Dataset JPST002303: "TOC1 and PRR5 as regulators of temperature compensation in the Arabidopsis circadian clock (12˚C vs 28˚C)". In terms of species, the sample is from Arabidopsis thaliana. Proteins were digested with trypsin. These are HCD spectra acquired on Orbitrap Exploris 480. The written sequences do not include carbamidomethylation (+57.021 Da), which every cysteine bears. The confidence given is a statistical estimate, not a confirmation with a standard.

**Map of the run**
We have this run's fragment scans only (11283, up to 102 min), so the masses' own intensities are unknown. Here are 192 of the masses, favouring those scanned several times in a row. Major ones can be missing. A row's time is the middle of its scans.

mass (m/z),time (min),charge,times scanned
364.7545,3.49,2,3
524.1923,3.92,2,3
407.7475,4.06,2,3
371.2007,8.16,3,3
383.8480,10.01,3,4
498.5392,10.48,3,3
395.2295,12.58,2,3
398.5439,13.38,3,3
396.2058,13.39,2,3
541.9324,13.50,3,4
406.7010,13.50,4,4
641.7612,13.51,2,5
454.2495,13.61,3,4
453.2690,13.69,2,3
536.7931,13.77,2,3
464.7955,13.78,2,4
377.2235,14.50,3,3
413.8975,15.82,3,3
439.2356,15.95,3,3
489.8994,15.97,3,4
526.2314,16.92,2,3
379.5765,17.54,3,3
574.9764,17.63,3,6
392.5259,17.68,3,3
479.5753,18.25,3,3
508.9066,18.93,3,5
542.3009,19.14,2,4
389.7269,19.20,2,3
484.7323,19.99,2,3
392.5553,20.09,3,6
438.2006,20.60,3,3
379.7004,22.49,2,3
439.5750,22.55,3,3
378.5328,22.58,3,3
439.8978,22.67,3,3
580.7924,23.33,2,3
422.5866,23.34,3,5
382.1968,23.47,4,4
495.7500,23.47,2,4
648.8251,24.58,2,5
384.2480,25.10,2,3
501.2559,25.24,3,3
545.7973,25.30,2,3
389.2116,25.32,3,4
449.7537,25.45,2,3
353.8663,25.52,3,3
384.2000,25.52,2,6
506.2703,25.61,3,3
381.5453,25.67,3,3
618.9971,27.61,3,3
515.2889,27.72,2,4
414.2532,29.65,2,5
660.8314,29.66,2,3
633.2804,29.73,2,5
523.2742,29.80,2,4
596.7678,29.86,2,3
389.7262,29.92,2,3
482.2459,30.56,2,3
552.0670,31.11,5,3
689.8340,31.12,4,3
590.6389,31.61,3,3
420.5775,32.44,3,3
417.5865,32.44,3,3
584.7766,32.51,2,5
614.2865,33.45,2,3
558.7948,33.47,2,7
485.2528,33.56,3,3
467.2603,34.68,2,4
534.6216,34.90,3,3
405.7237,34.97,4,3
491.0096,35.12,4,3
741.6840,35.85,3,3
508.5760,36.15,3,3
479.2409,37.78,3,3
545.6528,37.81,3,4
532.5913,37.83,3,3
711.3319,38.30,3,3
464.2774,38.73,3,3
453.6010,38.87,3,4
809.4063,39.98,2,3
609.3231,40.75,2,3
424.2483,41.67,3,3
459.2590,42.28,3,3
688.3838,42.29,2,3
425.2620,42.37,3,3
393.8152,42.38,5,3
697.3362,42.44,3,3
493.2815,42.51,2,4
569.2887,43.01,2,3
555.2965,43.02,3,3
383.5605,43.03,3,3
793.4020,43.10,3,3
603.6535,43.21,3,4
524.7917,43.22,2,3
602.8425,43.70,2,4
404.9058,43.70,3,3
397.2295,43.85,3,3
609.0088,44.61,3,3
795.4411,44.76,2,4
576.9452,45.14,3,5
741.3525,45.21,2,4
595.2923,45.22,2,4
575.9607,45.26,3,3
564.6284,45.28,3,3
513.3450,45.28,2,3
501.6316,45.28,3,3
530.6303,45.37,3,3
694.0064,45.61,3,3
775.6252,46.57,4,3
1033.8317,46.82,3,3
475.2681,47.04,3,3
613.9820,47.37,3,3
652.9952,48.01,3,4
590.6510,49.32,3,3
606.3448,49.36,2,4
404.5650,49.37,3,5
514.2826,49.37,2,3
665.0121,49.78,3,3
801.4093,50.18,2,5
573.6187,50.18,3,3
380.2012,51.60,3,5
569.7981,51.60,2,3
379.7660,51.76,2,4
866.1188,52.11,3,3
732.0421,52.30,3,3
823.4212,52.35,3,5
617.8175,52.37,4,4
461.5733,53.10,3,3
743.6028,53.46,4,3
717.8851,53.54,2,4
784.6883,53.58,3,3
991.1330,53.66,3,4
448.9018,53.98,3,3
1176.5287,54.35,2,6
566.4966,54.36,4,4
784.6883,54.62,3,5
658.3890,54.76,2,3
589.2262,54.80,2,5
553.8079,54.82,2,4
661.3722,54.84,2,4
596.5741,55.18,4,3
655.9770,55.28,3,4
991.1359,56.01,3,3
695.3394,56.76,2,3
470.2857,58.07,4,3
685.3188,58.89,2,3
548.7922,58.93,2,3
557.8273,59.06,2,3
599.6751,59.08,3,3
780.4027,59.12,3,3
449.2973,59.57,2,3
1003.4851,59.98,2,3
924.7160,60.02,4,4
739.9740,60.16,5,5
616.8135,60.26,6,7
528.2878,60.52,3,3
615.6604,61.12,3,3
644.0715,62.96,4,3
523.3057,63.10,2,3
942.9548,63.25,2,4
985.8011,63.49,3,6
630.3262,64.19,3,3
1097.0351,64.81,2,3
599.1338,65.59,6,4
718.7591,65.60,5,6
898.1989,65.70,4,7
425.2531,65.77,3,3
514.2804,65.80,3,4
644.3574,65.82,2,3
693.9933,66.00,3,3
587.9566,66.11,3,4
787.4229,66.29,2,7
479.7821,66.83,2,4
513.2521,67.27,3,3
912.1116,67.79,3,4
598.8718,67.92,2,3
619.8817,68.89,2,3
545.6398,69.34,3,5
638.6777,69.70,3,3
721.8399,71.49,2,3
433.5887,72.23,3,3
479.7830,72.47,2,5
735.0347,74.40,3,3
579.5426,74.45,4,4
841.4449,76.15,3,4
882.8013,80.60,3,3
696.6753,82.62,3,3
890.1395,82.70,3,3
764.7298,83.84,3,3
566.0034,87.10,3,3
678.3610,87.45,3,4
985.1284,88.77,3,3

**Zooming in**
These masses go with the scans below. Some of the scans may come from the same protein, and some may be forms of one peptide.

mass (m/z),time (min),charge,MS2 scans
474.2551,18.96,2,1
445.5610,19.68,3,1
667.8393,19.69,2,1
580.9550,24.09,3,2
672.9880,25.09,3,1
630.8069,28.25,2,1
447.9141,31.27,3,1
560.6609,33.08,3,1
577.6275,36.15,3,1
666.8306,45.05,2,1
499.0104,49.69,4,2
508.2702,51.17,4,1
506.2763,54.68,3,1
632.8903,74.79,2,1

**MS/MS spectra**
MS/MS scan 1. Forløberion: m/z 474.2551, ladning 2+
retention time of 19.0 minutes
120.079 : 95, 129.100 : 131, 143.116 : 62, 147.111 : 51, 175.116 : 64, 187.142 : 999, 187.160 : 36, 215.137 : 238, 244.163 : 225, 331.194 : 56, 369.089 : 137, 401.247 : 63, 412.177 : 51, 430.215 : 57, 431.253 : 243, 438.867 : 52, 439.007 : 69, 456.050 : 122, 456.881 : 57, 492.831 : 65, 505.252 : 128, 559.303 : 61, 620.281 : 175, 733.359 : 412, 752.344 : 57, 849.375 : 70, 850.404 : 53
Top hit: TIIDSSSPK (confident)
Matched peaks: 147.111 (y1), 244.163 (y2), 331.194 (y3), 505.252 (y5), 620.281 (y6), 733.359 (y7), 215.137 (b2), 129.100 (y1-H2O), 187.142 (a2)

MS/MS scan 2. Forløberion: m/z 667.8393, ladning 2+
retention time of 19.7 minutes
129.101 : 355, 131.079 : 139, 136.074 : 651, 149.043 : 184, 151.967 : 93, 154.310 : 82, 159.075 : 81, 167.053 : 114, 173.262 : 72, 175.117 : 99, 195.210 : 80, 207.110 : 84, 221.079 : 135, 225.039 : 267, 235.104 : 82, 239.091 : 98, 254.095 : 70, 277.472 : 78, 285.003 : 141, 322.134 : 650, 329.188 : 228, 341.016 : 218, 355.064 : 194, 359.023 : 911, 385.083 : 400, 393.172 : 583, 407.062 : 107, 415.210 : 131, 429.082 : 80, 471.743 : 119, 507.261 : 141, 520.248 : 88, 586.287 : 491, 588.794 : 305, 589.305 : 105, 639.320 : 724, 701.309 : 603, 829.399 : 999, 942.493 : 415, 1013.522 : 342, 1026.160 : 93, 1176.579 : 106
Top hit: SAYAIKDGAEGPR (confident)
Matched peaks: 175.117 (y1), 329.188 (y3), 586.287 (y6), 701.309 (y7), 829.399 (y8), 415.210 (y8²⁺), 942.493 (y9), 471.743 (y9²⁺), 1013.522 (y10), 507.261 (y10²⁺), 1176.579 (y11), 588.794 (y11²⁺), 159.075 (b2), 322.134 (b3), 393.172 (b4), 131.079 (a2), 207.110 (int(AY-CO)), 235.104 (int(AY)), 136.074 (Y immonium)

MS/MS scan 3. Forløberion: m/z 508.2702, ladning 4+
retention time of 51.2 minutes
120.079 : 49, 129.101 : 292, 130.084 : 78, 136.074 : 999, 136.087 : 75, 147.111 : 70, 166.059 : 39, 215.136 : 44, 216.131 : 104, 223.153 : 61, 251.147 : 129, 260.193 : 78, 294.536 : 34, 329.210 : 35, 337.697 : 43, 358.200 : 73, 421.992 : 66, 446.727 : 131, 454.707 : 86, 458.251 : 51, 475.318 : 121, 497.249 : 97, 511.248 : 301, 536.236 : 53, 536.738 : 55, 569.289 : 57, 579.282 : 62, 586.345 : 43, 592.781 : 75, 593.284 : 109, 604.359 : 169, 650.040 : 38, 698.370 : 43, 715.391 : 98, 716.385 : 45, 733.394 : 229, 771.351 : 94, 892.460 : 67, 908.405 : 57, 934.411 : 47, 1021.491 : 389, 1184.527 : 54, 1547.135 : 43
Top hit: LHLRDEAGEYLEESKLK (confident)
Matched peaks: 147.111 (y1), 260.193 (y2), 475.318 (y4), 604.359 (y5), 733.394 (y6), 251.147 (b2), 892.460 (b8), 446.727 (b8²⁺), 1021.491 (b9), 511.248 (b9²⁺), 592.781 (b10²⁺), 129.101 (y1-H2O), 130.084 (y1-NH3), 586.345 (y5-H2O), 715.391 (y6-H2O), 358.200 (y6-H2O²⁺), 223.153 (a2), 216.131 (int(SK)), 458.251 (int(ESKL)), 136.074 (Y immonium), 593.284 (b10²⁺ M+1)

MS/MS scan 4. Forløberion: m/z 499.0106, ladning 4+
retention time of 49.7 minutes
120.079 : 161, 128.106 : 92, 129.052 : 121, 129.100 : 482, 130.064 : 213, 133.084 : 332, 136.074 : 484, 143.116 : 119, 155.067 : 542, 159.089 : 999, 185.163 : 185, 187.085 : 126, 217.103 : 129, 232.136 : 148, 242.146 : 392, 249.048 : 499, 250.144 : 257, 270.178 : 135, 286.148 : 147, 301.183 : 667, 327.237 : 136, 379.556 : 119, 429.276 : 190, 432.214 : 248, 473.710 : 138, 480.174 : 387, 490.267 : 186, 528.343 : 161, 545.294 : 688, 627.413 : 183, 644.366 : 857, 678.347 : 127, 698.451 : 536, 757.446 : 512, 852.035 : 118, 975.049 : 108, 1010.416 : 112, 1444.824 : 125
Top hit: M(ox)GSGKGSPEYWVAVVKPGK (probable)
Matched peaks: 301.183 (y3), 429.276 (y4), 528.343 (y5), 627.413 (y6), 698.451 (y7), 1010.416 (b10), 129.100 (y1-H2O), 270.178 (int(VAV)), 327.237 (int(VVK)), 136.074 (Y immonium), 159.089 (W immonium)
Probable second peptide in the scan: AGIIVLAEGR, charge 2, m/z 499.80; its peaks: 232.136 (y2), 242.146 (b3), 432.214 (y4), 644.366 (y6), 757.446 (y7)

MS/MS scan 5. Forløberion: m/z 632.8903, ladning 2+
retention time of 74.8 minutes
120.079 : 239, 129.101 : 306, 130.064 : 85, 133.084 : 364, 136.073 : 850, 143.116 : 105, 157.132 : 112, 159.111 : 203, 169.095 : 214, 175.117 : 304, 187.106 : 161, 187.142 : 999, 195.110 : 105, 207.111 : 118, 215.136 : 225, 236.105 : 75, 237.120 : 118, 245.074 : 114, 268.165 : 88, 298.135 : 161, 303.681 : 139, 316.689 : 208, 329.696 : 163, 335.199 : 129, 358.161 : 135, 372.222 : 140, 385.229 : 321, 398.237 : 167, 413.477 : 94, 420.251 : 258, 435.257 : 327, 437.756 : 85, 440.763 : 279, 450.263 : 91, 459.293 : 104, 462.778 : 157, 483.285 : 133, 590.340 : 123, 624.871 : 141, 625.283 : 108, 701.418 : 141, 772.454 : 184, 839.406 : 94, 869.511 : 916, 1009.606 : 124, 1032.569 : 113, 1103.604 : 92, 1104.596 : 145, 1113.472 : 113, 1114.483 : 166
Top hit: no peptide assigned

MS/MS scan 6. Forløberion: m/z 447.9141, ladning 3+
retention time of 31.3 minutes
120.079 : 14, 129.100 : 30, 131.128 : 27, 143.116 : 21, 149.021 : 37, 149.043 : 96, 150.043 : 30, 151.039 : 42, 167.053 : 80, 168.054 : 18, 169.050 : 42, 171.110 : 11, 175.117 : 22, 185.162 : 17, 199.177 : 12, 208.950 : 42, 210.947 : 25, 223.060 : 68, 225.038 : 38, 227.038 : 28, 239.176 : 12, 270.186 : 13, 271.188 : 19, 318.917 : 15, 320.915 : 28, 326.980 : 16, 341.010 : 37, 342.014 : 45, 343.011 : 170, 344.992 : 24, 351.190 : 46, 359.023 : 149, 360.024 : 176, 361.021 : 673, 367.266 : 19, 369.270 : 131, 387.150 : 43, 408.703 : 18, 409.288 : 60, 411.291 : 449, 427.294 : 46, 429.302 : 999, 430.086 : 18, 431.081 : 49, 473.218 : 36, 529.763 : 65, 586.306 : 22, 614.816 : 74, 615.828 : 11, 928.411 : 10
Top hit: LGIIEDAANRNR (probable)
Matched peaks: 175.117 (y1), 351.190 (y6²⁺), 408.703 (y7²⁺), 473.218 (y8²⁺), 529.763 (y9²⁺), 586.306 (y10²⁺), 614.816 (y11²⁺), 171.110 (b2), 928.411 (y8-NH3), 143.116 (a2)

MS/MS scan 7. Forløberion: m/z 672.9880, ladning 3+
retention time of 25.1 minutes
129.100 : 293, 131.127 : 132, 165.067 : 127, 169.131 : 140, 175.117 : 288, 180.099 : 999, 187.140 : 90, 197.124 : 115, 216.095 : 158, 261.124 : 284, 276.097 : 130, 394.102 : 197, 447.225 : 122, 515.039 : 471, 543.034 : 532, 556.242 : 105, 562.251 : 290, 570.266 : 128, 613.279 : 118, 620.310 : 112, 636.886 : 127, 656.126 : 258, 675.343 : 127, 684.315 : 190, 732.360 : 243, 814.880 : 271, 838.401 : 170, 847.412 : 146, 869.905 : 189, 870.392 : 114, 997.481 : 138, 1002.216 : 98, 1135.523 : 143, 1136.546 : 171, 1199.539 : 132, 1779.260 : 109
Top hit: IM(ox)QSQTLSDANKQAYM(ox)R (probable)
Matched peaks: 175.117 (y1), 556.242 (y4), 684.315 (y5), 997.481 (y8), 1199.539 (y10), 814.880 (y14²⁺), 261.124 (b2), 620.310 (y5-CH4SO), 869.905 (y15-H2O²⁺), 870.392 (y15-NH3²⁺)

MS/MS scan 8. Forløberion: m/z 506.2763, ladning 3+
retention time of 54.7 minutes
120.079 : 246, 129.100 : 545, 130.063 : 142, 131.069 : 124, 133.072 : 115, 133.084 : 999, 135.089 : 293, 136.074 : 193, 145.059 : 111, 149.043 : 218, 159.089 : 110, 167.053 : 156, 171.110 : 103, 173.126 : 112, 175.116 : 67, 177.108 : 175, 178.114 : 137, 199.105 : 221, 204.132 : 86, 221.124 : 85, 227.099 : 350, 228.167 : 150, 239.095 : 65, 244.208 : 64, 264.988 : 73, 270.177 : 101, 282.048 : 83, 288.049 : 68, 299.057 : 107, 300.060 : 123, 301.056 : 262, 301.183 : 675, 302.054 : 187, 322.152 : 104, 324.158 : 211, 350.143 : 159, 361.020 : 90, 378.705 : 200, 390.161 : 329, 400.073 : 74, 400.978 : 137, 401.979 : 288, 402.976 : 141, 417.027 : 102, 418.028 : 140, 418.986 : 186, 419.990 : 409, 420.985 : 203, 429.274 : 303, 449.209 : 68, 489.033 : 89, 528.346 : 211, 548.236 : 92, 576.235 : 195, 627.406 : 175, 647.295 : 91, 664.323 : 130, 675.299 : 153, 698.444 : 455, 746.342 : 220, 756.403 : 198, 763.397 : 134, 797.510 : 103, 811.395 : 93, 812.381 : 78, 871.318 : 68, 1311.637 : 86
Compared with scan 4, this peptide measures about 476.21 Da lighter. The peaks in common include scan 4's y3, y4, y5, y6 and y7.
Top hit: GSPEYWVAVVKPGK (confident)
Matched peaks: 204.132 (y2), 301.183 (y3), 429.274 (y4), 528.346 (y5), 627.406 (y6), 698.444 (y7), 797.510 (y8), 145.059 (b2), 129.100 (y1-H2O), 136.074 (Y immonium), 159.089 (W immonium)

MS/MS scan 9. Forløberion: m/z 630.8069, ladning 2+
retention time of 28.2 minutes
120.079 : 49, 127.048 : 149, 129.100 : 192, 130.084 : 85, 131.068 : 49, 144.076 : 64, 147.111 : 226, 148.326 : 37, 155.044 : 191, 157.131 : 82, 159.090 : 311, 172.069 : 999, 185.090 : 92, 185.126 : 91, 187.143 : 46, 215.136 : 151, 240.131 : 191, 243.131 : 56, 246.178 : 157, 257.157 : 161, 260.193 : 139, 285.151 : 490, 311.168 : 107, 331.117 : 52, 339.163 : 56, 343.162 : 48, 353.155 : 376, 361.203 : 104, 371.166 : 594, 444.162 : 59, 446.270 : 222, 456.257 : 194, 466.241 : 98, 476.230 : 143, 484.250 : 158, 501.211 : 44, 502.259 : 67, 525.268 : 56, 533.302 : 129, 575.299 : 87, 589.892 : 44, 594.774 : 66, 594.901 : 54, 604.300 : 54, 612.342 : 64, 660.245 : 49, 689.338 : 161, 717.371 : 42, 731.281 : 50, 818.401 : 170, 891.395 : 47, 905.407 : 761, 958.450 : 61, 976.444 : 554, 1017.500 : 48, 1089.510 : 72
Top hit: GNLASENVDDVK (confident)
Matched peaks: 147.111 (y1), 246.178 (y2), 361.203 (y3), 476.230 (y4), 575.299 (y5), 689.338 (y6), 905.407 (y8), 976.444 (y9), 172.069 (b2), 285.151 (b3), 129.100 (y1-H2O), 130.084 (y1-NH3), 155.044 (b2-NH3), 339.163 (b4-NH3), 144.076 (a2), 257.157 (a3), 157.131 (int(LA-CO)), 185.126 (int(LA)), 331.117 (int(SEN))

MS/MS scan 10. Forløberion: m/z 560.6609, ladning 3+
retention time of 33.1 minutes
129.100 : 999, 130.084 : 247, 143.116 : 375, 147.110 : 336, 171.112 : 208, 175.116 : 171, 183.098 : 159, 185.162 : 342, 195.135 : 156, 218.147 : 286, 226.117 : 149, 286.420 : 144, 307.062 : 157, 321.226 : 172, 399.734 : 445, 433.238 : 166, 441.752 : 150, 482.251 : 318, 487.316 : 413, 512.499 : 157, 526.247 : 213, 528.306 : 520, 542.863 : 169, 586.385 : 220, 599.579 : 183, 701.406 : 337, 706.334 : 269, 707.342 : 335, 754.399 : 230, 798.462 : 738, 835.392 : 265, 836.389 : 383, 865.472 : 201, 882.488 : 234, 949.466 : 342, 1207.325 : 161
Top hit: KPIKNVSDPDVVAVAK (probable)
Matched peaks: 147.110 (y1), 218.147 (y2), 487.316 (y5), 586.385 (y6), 701.406 (y7), 798.462 (y8), 399.734 (y8²⁺), 882.488 (b8), 441.752 (b8²⁺), 129.100 (y1-H2O), 130.084 (y1-NH3), 321.226 (b3-H2O), 865.472 (b8-NH3), 433.238 (b8-NH3²⁺), 482.251 (int(PDVVA))

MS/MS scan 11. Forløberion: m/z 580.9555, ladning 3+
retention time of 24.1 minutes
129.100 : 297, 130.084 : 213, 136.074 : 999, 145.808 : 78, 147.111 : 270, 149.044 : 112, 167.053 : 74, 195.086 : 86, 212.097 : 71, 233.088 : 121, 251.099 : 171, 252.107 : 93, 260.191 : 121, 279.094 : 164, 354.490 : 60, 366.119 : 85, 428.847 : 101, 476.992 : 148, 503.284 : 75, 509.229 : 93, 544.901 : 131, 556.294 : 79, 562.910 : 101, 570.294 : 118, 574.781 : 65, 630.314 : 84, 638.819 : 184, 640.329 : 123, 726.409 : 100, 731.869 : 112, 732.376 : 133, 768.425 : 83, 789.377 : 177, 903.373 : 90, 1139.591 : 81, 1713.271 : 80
Top hit: YDSVHGQWKHNELK (confident)
Matched peaks: 147.111 (y1), 260.191 (y2), 503.284 (y4), 640.329 (y5), 768.425 (y6), 1139.591 (y9), 570.294 (y9²⁺), 638.819 (y10²⁺), 731.869 (y12²⁺), 789.377 (y13²⁺), 279.094 (b2), 366.119 (b3), 129.100 (y1-H2O), 130.084 (y1-NH3), 630.314 (y10-NH3²⁺), 251.099 (a2), 195.086 (int(HG)), 252.107 (int(HN)), 136.074 (Y immonium), 732.376 (y12²⁺ M+1)

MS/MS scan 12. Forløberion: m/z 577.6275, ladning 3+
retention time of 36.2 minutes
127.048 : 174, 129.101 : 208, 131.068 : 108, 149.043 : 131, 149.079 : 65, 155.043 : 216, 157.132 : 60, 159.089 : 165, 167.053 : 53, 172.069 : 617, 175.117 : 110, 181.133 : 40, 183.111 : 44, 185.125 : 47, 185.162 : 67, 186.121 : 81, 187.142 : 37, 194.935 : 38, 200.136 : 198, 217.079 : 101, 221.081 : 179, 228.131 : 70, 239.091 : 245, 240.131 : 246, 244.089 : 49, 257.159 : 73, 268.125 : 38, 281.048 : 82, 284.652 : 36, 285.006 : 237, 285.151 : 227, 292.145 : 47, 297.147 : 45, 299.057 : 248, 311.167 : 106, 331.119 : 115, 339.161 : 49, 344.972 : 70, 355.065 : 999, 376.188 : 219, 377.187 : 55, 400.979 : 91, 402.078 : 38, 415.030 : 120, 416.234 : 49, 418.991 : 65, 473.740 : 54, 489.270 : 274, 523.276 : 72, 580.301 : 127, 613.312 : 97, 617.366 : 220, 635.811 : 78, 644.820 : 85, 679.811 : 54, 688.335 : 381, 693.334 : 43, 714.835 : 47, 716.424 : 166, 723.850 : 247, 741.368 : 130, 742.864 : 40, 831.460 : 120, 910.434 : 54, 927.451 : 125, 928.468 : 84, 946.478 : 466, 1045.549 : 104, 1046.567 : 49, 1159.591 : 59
Compared with scan 9, the neutral mass is about 470.26 Da heavier. Shared peaks include that scan's b2 and b3. Moved by the same mass: scan 9's y1 to 617.366 (y5 here), y2 to 716.424 (y6 here), y3 to 831.460 (y7 here), y4 to 946.478 (y8 here), y5 to 1045.549 (y9 here).
Top hit: GNLASENVDDVKISNR (confident)
Matched peaks: 175.117 (y1), 376.188 (y3), 489.270 (y4), 617.366 (y5), 716.424 (y6), 831.460 (y7), 416.234 (y7²⁺), 946.478 (y8), 473.740 (y8²⁺), 1045.549 (y9), 523.276 (y9²⁺), 1159.591 (y10), 580.301 (y10²⁺), 644.820 (y11²⁺), 688.335 (y12²⁺), 723.850 (y13²⁺), 172.069 (b2), 285.151 (b3), 928.468 (y8-H2O), 635.811 (y11-H2O²⁺), 679.811 (y12-NH3²⁺), 714.835 (y13-H2O²⁺), 155.043 (b2-NH3), 268.125 (b3-NH3), 339.161 (b4-NH3), 257.159 (a3), 157.132 (int(LA-CO)), 185.125 (int(LA)), 200.136 (int(NL-CO)), 217.079 (int(SE)), 228.131 (int(NL)), 244.089 (int(EN)), 331.119 (int(SEN))

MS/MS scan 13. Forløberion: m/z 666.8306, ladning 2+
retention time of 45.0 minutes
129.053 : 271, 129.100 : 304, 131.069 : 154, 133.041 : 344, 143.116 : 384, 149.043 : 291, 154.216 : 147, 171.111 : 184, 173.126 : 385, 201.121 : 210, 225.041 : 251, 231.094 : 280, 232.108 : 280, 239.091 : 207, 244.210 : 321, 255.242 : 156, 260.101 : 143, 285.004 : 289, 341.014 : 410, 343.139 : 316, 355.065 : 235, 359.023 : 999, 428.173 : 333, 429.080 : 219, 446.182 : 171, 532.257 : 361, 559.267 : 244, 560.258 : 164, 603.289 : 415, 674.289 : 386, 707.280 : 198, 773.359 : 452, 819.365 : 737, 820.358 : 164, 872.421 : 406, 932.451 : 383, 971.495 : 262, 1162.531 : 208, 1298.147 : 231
Top hit: AVTELSEAGNWR (probable)
Matched peaks: 532.257 (y4), 603.289 (y5), 819.365 (y7), 932.451 (y8), 1162.531 (y10), 171.111 (b2), 143.116 (a2)

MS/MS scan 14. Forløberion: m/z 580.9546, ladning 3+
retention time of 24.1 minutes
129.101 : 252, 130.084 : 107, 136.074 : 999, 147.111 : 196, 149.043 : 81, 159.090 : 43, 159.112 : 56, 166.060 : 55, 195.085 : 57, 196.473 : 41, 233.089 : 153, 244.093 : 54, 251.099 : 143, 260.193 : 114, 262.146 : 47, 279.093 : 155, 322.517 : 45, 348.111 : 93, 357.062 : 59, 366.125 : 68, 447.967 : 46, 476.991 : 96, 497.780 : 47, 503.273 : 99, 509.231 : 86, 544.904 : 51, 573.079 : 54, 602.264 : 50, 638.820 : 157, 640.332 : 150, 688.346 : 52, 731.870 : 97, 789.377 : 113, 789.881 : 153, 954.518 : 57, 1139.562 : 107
The same precursor as scan 11 and at about the same time. The peaks in common include that scan's b3, y1, y2, y4, y5, y10²⁺, y12²⁺ and y13²⁺.
Top hit: YDSVHGQWKHNELK (confident)
Matched peaks: 147.111 (y1), 260.193 (y2), 503.273 (y4), 640.332 (y5), 638.820 (y10²⁺), 688.346 (y11²⁺), 731.870 (y12²⁺), 789.377 (y13²⁺), 279.093 (b2), 366.125 (b3), 129.101 (y1-H2O), 130.084 (y1-NH3), 348.111 (b3-H2O), 251.099 (a2), 195.085 (int(HG)), 136.074 (Y immonium), 159.090 (W immonium), 789.881 (y13²⁺ M+1)

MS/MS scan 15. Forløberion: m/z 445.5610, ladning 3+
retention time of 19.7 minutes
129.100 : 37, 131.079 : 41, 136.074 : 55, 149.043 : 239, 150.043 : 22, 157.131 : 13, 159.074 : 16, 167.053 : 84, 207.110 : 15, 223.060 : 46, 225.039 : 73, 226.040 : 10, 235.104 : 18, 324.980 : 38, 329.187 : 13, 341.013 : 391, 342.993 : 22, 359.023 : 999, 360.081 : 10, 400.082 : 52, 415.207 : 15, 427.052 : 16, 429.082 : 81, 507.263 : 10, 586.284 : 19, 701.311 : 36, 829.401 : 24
Same neutral mass as scan 2, in a different charge state and at about the same time. The peaks in common include scan 2's b2, y3, y6, y7, y8, y8²⁺ and y10²⁺.
Top hit: SAYAIKDGAEGPR (probable)
Matched peaks: 329.187 (y3), 586.284 (y6), 701.311 (y7), 829.401 (y8), 415.207 (y8²⁺), 507.263 (y10²⁺), 159.074 (b2), 131.079 (a2), 136.074 (Y immonium)

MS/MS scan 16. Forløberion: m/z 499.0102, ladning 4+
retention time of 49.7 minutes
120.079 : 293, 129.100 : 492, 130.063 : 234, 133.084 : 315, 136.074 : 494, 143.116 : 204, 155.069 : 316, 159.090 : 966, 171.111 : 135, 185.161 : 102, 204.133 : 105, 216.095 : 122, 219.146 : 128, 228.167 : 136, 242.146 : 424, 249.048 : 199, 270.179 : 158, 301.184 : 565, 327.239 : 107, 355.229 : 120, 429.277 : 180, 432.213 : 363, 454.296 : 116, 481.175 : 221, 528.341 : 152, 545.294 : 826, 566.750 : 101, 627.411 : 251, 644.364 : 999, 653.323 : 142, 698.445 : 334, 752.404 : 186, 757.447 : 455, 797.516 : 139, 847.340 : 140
The same precursor as scan 4 and at about the same time. Shared peaks include scan 4's y3, y4, y5, y6 and y7.
Top hit: M(ox)GSGKGSPEYWVAVVKPGK (probable)
Matched peaks: 204.133 (y2), 301.184 (y3), 429.277 (y4), 528.341 (y5), 627.411 (y6), 698.445 (y7), 797.516 (y8), 129.100 (y1-H2O), 270.179 (int(VAV)), 136.074 (Y immonium), 159.090 (W immonium)
Probable second peptide in the scan: AGIIVLAEGR, charge 2, m/z 499.80; its peaks: 242.146 (b3), 355.229 (b4), 432.213 (y4), 454.296 (b5), 545.294 (y5), 644.364 (y6), 757.447 (y7)

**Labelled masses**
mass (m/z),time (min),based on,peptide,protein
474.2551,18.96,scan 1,TIIDSSSPK,FTIP1
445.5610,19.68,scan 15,SAYAIKDGAEGPR,STR4
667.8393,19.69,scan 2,SAYAIKDGAEGPR,STR4
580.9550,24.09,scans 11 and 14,YDSVHGQWKHNELK,GAPC1
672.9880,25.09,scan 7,IM(ox)QSQTLSDANKQAYM(ox)R,HSP90-7
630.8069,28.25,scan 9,GNLASENVDDVK,HSP90-7
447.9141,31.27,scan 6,LGIIEDAANRNR,HSP90-7
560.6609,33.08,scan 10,KPIKNVSDPDVVAVAK,CYS4
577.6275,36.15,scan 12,GNLASENVDDVKISNR,HSP90-7
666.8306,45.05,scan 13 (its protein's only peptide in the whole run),AVTELSEAGNWR,LARP6B (rests on one peptide)
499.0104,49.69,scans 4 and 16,M(ox)GSGKGSPEYWVAVVKPGK,rpl16
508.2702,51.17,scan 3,LHLRDEAGEYLEESKLK,HSP90-7
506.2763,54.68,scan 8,GSPEYWVAVVKPGK,rpl16
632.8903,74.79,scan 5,no label,-

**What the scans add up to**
- Scans 3, 6, 7, 9 and 12: 5 peptides of Endoplasmin homolog (HSP90-7, Q9STX5). These scans cover residues 250-266, 524-535, 650-665 and 687-703 of its 823 residues.
- Scans 4, 8 and 16: 2 peptides of Large ribosomal subunit protein uL16c (rpl16, P56793). These scans cover residues 83-101 of its 135 residues.